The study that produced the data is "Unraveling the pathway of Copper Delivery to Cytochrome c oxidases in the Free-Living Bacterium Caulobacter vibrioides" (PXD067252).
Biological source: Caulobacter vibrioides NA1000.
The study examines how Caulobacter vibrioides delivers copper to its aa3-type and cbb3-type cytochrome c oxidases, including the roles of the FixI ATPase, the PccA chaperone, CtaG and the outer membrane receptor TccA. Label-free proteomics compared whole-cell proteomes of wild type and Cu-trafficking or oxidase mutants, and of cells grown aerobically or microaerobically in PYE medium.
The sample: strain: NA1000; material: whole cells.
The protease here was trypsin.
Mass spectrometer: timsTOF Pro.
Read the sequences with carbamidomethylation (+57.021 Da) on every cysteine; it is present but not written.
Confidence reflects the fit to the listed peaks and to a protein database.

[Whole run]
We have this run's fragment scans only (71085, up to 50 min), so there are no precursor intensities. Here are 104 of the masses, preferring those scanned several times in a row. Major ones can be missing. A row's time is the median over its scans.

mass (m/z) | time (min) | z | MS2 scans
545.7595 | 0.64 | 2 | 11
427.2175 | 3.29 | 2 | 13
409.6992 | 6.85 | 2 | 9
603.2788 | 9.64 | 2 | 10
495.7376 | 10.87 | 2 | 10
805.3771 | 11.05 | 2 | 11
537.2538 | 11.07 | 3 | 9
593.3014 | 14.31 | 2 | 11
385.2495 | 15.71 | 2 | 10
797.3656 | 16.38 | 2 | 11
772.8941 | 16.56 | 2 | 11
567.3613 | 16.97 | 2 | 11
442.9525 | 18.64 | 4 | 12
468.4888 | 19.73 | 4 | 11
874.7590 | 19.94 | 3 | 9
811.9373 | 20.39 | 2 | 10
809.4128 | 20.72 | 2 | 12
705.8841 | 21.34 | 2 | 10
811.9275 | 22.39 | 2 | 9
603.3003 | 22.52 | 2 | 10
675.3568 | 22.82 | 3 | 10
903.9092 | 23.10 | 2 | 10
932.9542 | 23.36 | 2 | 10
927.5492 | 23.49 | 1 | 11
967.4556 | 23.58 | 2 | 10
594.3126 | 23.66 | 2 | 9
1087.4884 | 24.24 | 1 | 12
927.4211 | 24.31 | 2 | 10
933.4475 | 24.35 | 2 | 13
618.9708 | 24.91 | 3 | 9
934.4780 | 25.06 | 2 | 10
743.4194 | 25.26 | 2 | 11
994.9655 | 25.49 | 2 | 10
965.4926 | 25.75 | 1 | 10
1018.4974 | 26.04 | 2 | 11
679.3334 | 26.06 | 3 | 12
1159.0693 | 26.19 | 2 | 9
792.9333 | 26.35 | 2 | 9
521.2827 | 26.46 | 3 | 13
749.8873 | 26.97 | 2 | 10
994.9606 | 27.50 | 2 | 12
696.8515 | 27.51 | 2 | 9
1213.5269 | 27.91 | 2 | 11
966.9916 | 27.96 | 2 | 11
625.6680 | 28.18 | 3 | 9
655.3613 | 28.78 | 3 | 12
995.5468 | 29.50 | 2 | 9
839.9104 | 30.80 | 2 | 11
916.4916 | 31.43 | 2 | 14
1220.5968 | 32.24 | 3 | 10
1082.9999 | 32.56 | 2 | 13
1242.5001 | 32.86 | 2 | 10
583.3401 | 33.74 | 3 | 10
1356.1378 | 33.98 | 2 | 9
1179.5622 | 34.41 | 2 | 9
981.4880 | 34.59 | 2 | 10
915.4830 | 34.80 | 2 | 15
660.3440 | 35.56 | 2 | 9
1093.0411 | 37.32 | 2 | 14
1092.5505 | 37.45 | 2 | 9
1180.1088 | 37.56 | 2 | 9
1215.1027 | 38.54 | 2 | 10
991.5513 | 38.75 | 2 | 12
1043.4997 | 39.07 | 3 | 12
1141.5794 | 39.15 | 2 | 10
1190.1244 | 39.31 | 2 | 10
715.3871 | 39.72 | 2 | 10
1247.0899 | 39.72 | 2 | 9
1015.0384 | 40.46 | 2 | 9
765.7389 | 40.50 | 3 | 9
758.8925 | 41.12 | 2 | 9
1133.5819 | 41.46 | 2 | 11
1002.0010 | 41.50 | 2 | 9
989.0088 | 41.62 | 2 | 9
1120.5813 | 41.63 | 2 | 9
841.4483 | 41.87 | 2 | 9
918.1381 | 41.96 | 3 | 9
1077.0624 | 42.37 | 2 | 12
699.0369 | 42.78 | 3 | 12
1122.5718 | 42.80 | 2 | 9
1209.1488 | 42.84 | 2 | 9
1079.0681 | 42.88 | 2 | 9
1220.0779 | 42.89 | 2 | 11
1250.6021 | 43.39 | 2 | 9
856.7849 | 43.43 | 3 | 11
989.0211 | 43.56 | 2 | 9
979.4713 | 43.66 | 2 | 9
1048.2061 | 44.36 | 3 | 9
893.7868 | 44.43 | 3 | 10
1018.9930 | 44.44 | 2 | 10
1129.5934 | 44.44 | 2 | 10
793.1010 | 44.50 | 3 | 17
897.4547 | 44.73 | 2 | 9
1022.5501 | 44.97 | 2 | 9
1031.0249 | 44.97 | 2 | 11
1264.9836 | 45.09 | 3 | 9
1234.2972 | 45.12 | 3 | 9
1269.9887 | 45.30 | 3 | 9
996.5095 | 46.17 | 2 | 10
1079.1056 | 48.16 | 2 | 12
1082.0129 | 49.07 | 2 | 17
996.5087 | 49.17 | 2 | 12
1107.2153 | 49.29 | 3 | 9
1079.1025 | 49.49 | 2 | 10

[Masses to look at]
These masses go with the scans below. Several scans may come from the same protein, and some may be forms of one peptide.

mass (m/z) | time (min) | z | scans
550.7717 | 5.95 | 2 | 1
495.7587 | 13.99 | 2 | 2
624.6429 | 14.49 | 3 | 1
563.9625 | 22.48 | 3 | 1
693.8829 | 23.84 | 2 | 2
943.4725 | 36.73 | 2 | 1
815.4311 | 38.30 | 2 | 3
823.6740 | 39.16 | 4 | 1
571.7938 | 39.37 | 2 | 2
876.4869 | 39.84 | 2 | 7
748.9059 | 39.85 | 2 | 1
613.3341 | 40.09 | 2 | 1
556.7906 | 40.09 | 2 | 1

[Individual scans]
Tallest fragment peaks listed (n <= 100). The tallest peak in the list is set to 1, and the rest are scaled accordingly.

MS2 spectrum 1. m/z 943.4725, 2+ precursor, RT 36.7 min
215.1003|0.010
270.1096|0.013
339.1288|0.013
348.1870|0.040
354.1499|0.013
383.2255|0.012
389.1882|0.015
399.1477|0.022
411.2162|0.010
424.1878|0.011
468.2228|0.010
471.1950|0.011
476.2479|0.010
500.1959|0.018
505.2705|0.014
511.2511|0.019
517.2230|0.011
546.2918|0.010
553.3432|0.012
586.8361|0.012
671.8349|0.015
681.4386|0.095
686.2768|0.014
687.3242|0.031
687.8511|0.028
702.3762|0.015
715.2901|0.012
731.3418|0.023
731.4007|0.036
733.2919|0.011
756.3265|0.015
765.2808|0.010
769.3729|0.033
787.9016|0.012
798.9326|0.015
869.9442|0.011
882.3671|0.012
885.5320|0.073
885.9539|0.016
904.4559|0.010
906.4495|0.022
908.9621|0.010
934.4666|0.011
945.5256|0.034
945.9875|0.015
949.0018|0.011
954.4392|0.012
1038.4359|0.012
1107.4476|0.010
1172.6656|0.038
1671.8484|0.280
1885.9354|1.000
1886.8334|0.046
Candidate: DVPDGETWTGFPARPLK
Reliability: 0.90
From: UDP-3-O-acylglucosamine N-acyltransferase (lpxD, B8GWR3)
Peak identities: 215.10 -> b2, 270.11 -> int(PDG), 399.15 -> int(PDGE), 500.20 -> int(PDGET), 586.84 -> y10^2, 681.44 -> y6, 686.28 -> int(PDGETW), 787.90 -> y14^2, 882.37 -> b8-18, 885.53 -> y8, 885.95 -> y16^2, 934.47 -> precursor-18^2, 1172.67 -> y10, 1671.85 -> y15, 1885.94 -> precursor

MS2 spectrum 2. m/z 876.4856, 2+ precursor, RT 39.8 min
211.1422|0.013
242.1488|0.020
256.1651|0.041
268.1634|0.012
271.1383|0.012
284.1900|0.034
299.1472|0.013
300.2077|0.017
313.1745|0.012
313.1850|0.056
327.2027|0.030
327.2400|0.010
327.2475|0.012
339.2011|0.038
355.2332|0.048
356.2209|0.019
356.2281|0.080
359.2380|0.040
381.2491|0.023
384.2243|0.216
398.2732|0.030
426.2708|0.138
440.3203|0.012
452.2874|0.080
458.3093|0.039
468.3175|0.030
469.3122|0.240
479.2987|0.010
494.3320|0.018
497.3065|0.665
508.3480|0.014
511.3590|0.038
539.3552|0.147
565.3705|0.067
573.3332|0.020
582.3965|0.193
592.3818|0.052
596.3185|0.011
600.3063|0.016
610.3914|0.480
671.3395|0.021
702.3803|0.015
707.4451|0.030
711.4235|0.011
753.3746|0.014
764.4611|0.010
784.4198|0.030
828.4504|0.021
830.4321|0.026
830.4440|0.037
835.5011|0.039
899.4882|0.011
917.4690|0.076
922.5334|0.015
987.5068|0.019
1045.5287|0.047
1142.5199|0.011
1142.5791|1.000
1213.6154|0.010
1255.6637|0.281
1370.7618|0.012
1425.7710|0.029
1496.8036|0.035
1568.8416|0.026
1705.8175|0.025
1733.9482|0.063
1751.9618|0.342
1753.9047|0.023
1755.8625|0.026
Candidate: LAAAGILPGASGAEDVLAR
Reliability: 0.99
From: PspA/IM30 family regulatory protein (CCNA_02447, A0A0H3CC43)
Peak identities: 211.14 -> int(LP), 242.15 -> int(AGI), 256.17 -> b3, 268.16 -> int(LPG), 271.14 -> int(AAAG), 313.19 -> int(AAGI), 327.20 -> b4, 339.20 -> int(LPGA), 355.23 -> int(AGIL), 356.23 -> a5, 359.24 -> y3, 381.25 -> int(GILP), 384.22 -> b5, 458.31 -> y4, 469.31 -> a6, 479.30 -> b6-18, 497.31 -> b6, 573.33 -> y5, 582.40 -> a7, 592.38 -> b7-18, 610.39 -> b7, 702.38 -> y6, 707.45 -> b8, 764.46 -> b9, 784.42 -> y17^2, 830.43 -> y8, 835.50 -> b10, 917.47 -> y9, 922.53 -> b11, 1045.53 -> y11, 1142.58 -> y12, 1255.66 -> y13, 1425.77 -> y15, 1496.80 -> y16, 1751.96 -> precursor

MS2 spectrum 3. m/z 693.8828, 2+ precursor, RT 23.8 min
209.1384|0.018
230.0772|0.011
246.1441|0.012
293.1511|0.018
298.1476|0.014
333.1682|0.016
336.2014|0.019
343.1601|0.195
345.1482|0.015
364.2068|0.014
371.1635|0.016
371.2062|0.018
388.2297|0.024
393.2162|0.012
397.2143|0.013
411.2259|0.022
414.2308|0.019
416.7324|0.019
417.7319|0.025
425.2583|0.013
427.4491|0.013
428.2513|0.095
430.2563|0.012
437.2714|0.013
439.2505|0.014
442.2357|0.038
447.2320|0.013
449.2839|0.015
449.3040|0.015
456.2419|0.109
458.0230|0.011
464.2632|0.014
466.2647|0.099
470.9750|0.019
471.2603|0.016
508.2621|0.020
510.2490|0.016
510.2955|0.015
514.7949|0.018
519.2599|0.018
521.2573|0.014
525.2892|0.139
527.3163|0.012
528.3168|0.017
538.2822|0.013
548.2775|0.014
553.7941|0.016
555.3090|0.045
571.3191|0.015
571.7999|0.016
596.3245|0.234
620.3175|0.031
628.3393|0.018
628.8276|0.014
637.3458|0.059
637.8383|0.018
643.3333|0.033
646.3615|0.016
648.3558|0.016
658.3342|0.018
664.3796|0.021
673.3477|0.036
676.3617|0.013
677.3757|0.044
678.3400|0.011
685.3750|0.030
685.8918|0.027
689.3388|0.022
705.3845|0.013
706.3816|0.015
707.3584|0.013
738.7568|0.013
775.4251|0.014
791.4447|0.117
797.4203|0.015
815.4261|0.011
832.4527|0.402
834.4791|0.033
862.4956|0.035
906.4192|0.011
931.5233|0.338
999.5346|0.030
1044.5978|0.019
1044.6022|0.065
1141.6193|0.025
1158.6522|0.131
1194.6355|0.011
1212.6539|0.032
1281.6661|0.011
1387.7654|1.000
Candidate: IDNLVHVAHNVR
Reliability: 0.99
From: UDP-3-O-acylglucosamine N-acyltransferase (lpxD, B8GWR3)
Peak identities: 230.08 -> int(DN), 336.20 -> int(VHV), 343.16 -> b3, 371.21 -> y3-17, 388.23 -> y3, 416.73 -> y7^2, 428.25 -> a4, 449.28 -> int(LVHV), 456.24 -> b4, 464.26 -> int(NLVH), 466.26 -> y8^2, 508.26 -> y4-17, 525.29 -> y4, 527.32 -> a5, 538.28 -> b5-17, 548.28 -> b10-18^2, 555.31 -> b5, 571.32 -> y10-17^2, 596.32 -> y5, 628.34 -> y11-18^2, 628.83 -> y11-17^2, 637.35 -> y11^2, 685.38 -> precursor-17^2, 791.44 -> b7, 815.43 -> y7-17, 832.45 -> y7, 931.52 -> y8, 999.53 -> b9, 1044.60 -> y9, 1141.62 -> y10-17, 1158.65 -> y10, 1194.64 -> b11-18, 1212.65 -> b11

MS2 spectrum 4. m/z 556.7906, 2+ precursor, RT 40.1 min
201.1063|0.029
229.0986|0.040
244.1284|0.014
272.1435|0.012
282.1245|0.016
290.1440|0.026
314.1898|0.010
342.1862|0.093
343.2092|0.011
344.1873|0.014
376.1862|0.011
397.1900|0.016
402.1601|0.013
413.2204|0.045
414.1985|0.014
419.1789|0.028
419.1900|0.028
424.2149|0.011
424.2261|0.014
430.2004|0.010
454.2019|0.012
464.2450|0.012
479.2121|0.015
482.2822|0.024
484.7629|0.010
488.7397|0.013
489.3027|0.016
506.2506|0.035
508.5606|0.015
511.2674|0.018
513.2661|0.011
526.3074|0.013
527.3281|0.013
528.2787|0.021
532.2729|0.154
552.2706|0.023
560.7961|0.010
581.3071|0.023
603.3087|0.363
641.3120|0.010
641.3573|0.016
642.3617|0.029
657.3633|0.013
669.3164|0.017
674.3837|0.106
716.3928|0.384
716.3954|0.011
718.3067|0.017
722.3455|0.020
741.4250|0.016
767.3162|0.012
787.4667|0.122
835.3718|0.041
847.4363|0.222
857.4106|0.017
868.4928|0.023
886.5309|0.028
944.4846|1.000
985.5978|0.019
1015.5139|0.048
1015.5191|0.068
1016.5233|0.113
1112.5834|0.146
Candidate: PAPMLAIEDR
Reliability: 0.99
From: PspA/IM30 family regulatory protein (CCNA_02447, A0A0H3CC43)
Peak identities: 201.11 -> int(PM-28), 229.10 -> int(PM), 290.14 -> y2, 342.19 -> int(PML), 397.19 -> b4, 402.16 -> y3-17, 413.22 -> int(APML), 419.19 -> y3, 424.23 -> y7^2, 526.31 -> int(PMLAI), 532.27 -> y4, 581.31 -> b6, 603.31 -> y5, 716.39 -> y6, 847.44 -> y7, 944.48 -> y8, 1015.52 -> y9

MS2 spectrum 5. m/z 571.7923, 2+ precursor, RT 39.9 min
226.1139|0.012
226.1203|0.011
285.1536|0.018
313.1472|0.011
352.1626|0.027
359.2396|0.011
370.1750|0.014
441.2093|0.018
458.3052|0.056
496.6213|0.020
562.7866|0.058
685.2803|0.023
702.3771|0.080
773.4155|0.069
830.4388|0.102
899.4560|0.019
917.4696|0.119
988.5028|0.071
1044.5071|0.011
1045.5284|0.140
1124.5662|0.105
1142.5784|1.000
Relative to scan 2, the neutral mass is about 609.39 Da lighter. Recurring here: that scan's y3, y4, y6, y8, y9 and y11. Moved by the same mass: scan 2's b10 to 226.12 (b3 here), b11 to 313.15 (b4 here).
Candidate: PGASGAEDVLAR
Reliability: 0.99
From: PspA/IM30 family regulatory protein (CCNA_02447, A0A0H3CC43)
Peak identities: 226.12 -> b3, 285.15 -> a4, 313.15 -> b4, 352.16 -> b5-18, 359.24 -> y3, 370.18 -> b5, 441.21 -> b6, 458.31 -> y4, 562.79 -> precursor-18^2, 685.28 -> b8, 702.38 -> y6, 773.42 -> y7, 830.44 -> y8, 899.46 -> y9-18, 917.47 -> y9, 988.50 -> y10, 1045.53 -> y11, 1142.58 -> precursor

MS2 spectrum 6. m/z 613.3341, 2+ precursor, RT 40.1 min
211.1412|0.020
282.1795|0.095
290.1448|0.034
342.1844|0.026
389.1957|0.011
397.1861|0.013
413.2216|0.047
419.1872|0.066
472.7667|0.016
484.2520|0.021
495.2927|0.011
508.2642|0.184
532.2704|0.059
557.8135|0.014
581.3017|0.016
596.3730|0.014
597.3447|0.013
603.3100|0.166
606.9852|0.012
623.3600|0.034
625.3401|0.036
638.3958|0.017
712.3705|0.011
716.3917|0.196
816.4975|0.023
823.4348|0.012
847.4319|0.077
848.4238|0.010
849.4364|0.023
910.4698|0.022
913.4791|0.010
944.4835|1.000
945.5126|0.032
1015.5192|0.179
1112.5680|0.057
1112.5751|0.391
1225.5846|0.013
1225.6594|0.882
Compared with scan 4, this peptide measures about 113.09 Da heavier. Shared peaks include that scan's y2, y3, y4, y5, y6, y7, y8 and y9.
Candidate: LPAPMLAIEDR
Reliability: 0.99
From: PspA/IM30 family regulatory protein (CCNA_02447, A0A0H3CC43)
Peak identities: 211.14 -> b2, 282.18 -> b3, 290.14 -> y2, 342.18 -> int(PML), 397.19 -> int(PAPM), 413.22 -> int(APML), 419.19 -> y3, 508.26 -> y9^2, 532.27 -> y4, 603.31 -> y5, 623.36 -> b6, 716.39 -> y6, 847.43 -> y7, 944.48 -> y8, 1015.52 -> y9, 1112.58 -> y10, 1225.66 -> precursor

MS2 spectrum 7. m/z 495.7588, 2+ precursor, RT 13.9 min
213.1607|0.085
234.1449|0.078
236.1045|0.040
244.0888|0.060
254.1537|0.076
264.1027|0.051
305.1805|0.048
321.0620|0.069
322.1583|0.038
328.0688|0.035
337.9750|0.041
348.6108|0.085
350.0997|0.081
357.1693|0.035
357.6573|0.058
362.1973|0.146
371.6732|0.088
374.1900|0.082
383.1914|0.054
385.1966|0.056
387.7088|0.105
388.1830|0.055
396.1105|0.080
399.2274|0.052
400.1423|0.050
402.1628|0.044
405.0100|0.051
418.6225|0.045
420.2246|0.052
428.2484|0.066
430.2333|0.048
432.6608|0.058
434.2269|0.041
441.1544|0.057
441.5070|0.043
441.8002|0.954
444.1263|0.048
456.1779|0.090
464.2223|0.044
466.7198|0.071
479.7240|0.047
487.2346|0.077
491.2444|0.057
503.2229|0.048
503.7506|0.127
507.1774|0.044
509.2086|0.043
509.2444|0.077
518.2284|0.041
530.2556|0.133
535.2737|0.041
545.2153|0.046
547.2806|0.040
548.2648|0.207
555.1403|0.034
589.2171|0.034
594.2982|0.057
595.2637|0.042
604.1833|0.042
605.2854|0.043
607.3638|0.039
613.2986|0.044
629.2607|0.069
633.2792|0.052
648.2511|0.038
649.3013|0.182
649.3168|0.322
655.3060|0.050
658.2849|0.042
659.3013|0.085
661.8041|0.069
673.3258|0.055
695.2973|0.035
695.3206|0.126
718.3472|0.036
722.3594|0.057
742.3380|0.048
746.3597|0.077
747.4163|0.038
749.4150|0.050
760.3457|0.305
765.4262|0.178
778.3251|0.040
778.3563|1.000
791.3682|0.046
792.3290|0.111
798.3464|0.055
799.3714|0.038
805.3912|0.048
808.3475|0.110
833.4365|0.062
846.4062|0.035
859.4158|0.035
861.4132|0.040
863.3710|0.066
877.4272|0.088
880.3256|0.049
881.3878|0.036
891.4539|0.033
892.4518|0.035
Candidate: LVETGEGASK
Reliability: 0.99
From: AraC-family transcriptional regulator (CCNA_01744, A0A0H3CA73)
Peak identities: 213.16 -> b2, 234.14 -> y2, 305.18 -> y3, 362.20 -> y4, 491.24 -> y5, 530.26 -> y6-18, 548.26 -> y6, 649.32 -> y7, 760.35 -> y8-18, 778.36 -> y8, 859.42 -> y9-18, 877.43 -> y9

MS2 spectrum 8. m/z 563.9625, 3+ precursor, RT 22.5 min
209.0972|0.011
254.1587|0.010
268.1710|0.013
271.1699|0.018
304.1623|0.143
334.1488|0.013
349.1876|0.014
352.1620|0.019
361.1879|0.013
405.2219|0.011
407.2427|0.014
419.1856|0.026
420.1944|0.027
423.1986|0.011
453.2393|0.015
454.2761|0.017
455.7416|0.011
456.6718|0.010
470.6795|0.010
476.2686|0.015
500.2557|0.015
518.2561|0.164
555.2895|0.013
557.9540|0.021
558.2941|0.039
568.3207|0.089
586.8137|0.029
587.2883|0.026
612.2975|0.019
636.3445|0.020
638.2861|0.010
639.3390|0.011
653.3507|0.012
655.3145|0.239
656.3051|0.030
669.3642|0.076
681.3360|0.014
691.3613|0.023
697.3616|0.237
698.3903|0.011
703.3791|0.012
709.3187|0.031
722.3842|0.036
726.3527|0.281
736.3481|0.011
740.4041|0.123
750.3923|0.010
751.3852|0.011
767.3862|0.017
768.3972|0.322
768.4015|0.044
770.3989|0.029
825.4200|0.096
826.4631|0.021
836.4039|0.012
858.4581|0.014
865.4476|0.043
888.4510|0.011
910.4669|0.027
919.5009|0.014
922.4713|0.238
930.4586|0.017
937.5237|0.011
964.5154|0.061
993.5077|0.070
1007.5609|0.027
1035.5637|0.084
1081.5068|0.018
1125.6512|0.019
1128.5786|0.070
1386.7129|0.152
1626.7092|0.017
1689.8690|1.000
Candidate: RPSLGGEAPVAHVDER
Reliability: 0.99
From: Phage prohead protease (CCNA_02872, A0A0H3CDB3)
Peak identities: 254.16 -> b2, 304.16 -> y2, 349.19 -> b7^2, 352.16 -> int(HVD), 405.22 -> int(PVAH), 407.24 -> int(VAHV), 419.19 -> y3, 423.20 -> int(AHVD), 454.28 -> b4, 518.26 -> y4, 557.95 -> precursor-18^3, 568.32 -> b6, 586.81 -> b12^2, 636.34 -> b13^2, 638.29 -> y5-17, 655.31 -> y5, 669.36 -> a7, 697.36 -> b7, 709.32 -> y6-17, 726.35 -> y6, 740.40 -> a8, 750.39 -> b8-18, 767.39 -> y15^2, 768.40 -> b8, 825.42 -> y7, 865.45 -> b9, 922.47 -> y8, 964.52 -> b10, 993.51 -> y9, 1007.56 -> a11, 1035.56 -> b11, 1386.71 -> b14, 1689.87 -> precursor

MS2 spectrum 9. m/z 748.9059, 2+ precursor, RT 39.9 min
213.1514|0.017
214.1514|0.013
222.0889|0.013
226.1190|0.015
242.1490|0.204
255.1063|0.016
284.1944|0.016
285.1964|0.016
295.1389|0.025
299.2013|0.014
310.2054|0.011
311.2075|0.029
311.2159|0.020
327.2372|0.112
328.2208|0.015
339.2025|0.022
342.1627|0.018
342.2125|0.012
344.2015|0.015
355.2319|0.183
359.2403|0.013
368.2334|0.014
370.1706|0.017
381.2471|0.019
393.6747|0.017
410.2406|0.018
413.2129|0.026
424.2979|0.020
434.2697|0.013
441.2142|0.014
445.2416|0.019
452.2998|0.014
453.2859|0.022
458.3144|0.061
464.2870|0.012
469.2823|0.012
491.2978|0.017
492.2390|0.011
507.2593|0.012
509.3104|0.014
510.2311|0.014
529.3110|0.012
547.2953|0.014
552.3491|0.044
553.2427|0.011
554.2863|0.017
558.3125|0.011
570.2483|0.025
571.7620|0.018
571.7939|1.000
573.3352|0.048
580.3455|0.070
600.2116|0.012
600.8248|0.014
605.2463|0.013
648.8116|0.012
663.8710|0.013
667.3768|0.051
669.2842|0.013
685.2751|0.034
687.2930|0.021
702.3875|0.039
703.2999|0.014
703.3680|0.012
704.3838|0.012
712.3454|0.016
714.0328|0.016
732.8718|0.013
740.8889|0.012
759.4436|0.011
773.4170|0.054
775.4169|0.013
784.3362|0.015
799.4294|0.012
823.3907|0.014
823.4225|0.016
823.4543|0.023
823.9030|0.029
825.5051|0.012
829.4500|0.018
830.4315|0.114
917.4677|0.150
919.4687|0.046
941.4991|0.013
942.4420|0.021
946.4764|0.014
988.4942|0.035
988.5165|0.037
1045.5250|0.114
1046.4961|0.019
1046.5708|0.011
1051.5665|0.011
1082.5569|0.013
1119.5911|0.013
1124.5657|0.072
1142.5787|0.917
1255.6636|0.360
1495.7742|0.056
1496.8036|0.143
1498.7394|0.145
Against scan 2, this peptide measures about 255.16 Da lighter. The peaks in common include scan 2's y3, y4, y5, y8, y9, y11, y12 and y13. Moved by the same mass: scan 2's b6 to 242.15 (b3 here), b7 to 355.23 (b4 here), b9 to 509.31 (b6 here), b10 to 580.35 (b7 here), b11 to 667.38 (b8 here).
Candidate: AGILPGASGAEDVLAR
Reliability: 0.99
From: PspA/IM30 family regulatory protein (CCNA_02447, A0A0H3CC43)
Peak identities: 214.15 -> a3, 226.12 -> int(PGA), 242.15 -> b3, 284.19 -> int(GIL), 327.24 -> a4, 339.20 -> int(LPGA), 342.21 -> y3-17, 355.23 -> b4, 359.24 -> y3, 370.17 -> int(PGASG), 381.25 -> int(GILP), 458.31 -> y4, 491.30 -> b6-18, 509.31 -> b6, 552.35 -> a7, 571.79 -> y12^2, 573.34 -> y5, 580.35 -> b7, 667.38 -> b8, 704.38 -> y15-18^2, 773.42 -> y7, 830.43 -> y8, 917.47 -> y9, 988.52 -> y10, 1045.53 -> y11, 1124.57 -> y12-18, 1142.58 -> y12, 1255.66 -> y13, 1496.80 -> precursor

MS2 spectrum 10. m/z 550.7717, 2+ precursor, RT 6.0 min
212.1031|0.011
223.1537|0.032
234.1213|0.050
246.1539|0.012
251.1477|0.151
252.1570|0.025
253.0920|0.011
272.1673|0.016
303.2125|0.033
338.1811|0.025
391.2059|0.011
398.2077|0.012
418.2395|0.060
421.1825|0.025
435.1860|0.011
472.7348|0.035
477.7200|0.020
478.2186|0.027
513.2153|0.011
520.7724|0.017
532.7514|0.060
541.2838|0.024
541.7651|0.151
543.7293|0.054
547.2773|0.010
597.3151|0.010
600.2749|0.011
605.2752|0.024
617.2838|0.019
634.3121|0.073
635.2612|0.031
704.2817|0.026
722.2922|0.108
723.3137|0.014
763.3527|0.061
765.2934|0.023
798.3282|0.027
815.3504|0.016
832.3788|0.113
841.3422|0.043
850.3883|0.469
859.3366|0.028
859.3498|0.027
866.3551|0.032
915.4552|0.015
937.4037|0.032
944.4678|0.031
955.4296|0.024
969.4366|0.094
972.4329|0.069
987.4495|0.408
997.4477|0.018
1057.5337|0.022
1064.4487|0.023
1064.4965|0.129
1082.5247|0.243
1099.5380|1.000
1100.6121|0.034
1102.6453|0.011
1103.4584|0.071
Candidate: LHSESEDRK
Reliability: 0.99
From: PspA/IM30 family regulatory protein (CCNA_02447, A0A0H3CC43)
Peak identities: 223.15 -> a2, 251.15 -> b2, 303.21 -> y2, 338.18 -> b3, 418.24 -> y3, 477.72 -> b8^2, 541.77 -> precursor-18^2, 547.28 -> y4, 617.28 -> y5-17, 634.31 -> y5, 763.35 -> y6, 798.33 -> b7, 832.38 -> y7-18, 850.39 -> y7, 937.40 -> b8-17, 969.44 -> y8-18, 987.45 -> y8

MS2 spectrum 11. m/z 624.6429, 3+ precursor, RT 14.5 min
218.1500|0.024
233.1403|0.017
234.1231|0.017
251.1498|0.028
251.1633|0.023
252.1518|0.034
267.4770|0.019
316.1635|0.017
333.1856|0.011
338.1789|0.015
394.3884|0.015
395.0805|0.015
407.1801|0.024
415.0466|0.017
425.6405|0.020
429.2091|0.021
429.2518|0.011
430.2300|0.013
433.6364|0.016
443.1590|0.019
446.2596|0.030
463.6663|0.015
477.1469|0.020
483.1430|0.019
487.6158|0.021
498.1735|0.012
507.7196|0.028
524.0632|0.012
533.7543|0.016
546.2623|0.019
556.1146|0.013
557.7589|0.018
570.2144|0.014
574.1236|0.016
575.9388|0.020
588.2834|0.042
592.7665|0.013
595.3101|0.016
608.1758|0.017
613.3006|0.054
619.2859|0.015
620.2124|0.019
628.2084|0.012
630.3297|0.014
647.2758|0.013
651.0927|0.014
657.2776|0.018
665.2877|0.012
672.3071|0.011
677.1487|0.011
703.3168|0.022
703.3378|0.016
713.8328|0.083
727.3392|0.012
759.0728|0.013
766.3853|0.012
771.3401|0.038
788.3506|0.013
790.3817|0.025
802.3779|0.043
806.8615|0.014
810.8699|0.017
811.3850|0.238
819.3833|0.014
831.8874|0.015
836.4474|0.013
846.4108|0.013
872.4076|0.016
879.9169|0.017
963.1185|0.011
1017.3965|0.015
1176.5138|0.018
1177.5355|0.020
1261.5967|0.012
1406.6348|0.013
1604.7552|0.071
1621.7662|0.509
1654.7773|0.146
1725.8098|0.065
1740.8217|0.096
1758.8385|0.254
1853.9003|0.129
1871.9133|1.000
Compared with scan 10, the neutral mass is about 771.38 Da heavier. Shared peaks include that scan's b2 and b3. Moved by the same mass: scan 10's y7 to 1621.77 (y15 here), y8 to 1758.84 (y16 here).
Candidate: LHSESEDRKTGADLDAK
Reliability: 0.99
From: PspA/IM30 family regulatory protein (CCNA_02447, A0A0H3CC43)
Peak identities: 218.15 -> y2, 233.14 -> b2-18, 251.15 -> b2, 338.18 -> b3, 446.26 -> y4, 595.31 -> y11^2, 665.29 -> b6-18, 672.31 -> y7-17, 703.34 -> y13^2, 713.83 -> b13^2, 790.38 -> y8, 802.38 -> y15-18^2, 811.39 -> y15^2, 819.38 -> b15-17^2, 879.92 -> y16^2, 1604.76 -> y15-17, 1621.77 -> y15, 1654.78 -> b15, 1725.81 -> b16, 1740.82 -> y16-18, 1758.84 -> y16, 1871.91 -> precursor

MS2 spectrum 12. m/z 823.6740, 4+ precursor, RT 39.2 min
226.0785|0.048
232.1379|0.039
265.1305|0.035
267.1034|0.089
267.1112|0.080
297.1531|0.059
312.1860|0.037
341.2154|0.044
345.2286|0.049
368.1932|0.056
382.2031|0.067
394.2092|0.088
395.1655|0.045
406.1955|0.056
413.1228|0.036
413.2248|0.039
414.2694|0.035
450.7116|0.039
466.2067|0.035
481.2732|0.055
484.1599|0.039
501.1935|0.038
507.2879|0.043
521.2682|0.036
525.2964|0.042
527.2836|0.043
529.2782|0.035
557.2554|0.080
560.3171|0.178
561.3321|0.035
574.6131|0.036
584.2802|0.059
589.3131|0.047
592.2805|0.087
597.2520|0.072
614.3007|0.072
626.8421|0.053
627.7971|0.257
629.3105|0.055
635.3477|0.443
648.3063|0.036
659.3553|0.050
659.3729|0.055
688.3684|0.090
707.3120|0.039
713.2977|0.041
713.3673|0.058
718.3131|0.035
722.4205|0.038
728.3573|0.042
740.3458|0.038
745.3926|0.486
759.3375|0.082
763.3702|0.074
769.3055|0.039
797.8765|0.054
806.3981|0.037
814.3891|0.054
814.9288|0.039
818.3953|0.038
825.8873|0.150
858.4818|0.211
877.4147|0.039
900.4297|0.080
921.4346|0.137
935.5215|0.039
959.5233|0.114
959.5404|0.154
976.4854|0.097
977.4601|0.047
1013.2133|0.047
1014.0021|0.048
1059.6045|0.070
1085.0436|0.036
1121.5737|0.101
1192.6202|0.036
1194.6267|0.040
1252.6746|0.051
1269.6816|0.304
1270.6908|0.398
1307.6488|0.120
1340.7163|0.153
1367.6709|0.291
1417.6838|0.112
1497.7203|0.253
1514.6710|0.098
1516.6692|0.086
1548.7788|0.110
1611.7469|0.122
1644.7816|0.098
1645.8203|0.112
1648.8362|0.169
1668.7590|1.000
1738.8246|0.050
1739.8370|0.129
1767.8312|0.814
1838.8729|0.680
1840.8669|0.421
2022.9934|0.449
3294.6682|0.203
Candidate: HEAGAPSLHPDAALEDGVALAPNVTIGQGASIGR
Reliability: 0.99
From: UDP-3-O-acylglucosamine N-acyltransferase (lpxD, B8GWR3)
Peak identities: 232.14 -> y2, 267.11 -> b2, 297.15 -> int(AGAP), 345.23 -> y3, 395.17 -> b4, 450.71 -> b9^2, 466.21 -> b5, 560.32 -> y6, 592.28 -> b12^2, 626.84 -> y13-17^2, 627.80 -> b13^2, 635.35 -> y13^2, 688.37 -> y7, 728.36 -> y8-17, 745.39 -> y8, 763.37 -> b8, 825.89 -> b17-18^2, 858.48 -> y9, 900.43 -> b9, 959.52 -> y10, 976.49 -> b20^2, 1252.67 -> y13-17, 1269.68 -> y13, 1270.69 -> y13 13C, 1340.72 -> y14, 1367.67 -> b14, 1611.75 -> b16, 1668.76 -> b17, 1739.84 -> a18, 1767.83 -> b18, 1838.87 -> b19, 2022.99 -> b21
Probable co-eluting peptide: VLQDADAIYLEEIR, 2+, precursor 824.43. Ions: 527.28 -> b5, 659.37 -> y5, 935.52 -> y7, 1192.62 -> y10, 1307.65 -> y11

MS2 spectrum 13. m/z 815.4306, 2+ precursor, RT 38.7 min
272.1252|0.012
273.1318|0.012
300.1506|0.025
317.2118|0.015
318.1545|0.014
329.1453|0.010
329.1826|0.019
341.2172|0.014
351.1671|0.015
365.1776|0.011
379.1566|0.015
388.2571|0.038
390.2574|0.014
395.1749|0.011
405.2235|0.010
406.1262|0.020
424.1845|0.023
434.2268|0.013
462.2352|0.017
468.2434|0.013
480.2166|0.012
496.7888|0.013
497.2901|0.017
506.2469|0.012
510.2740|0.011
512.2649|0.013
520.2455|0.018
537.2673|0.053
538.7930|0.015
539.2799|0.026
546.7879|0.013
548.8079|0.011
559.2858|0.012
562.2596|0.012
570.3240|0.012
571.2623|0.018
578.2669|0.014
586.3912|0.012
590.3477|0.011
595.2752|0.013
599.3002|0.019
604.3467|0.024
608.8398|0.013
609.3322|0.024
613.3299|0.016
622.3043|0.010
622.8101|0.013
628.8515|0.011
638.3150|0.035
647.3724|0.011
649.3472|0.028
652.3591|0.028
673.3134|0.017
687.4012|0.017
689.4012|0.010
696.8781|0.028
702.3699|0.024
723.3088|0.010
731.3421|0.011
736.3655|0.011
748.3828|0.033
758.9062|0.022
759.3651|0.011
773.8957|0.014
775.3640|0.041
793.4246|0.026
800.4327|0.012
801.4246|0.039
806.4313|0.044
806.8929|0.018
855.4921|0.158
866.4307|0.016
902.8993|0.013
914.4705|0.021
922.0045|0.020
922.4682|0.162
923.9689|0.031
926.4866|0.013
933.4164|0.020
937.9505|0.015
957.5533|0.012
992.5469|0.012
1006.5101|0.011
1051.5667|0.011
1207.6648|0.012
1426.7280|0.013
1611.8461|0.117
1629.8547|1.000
Candidate: unknown

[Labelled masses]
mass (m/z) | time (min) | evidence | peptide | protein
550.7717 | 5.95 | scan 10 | LHSESEDRK | PspA/IM30 family regulatory protein (A0A0H3CC43)
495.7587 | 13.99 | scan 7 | LVETGEGASK | AraC-family transcriptional regulator (A0A0H3CA73)
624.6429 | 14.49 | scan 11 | LHSESEDRKTGADLDAK | PspA/IM30 family regulatory protein (A0A0H3CC43)
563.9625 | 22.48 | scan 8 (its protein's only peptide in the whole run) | RPSLGGEAPVAHVDER | Phage prohead protease (A0A0H3CDB3) (rests on one peptide)
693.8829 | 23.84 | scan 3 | IDNLVHVAHNVR | lpxD
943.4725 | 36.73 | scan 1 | DVPDGETWTGFPARPLK | lpxD
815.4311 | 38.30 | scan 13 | unknown | -
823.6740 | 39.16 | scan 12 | HEAGAPSLHPDAALEDGVALAPNVTIGQGASIGR | lpxD
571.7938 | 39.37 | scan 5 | PGASGAEDVLAR | PspA/IM30 family regulatory protein (A0A0H3CC43)
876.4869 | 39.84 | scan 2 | LAAAGILPGASGAEDVLAR | PspA/IM30 family regulatory protein (A0A0H3CC43)
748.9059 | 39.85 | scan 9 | AGILPGASGAEDVLAR | PspA/IM30 family regulatory protein (A0A0H3CC43)
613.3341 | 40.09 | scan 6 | LPAPMLAIEDR | PspA/IM30 family regulatory protein (A0A0H3CC43)
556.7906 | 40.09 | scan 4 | PAPMLAIEDR | PspA/IM30 family regulatory protein (A0A0H3CC43)

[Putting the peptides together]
- Scans 1, 3 and 12: 3 peptides of UDP-3-O-acylglucosamine N-acyltransferase (lpxD, B8GWR3). These scans cover residues 109-142, 240-251 and 303-319 of its 339 residues.
- Scans 2, 4, 5, 6, 9, 10 and 11: 7 peptides of PspA/IM30 family regulatory protein (CCNA_02447, A0A0H3CC43). These scans cover residues 188-223 and 232-242 of its 252 residues.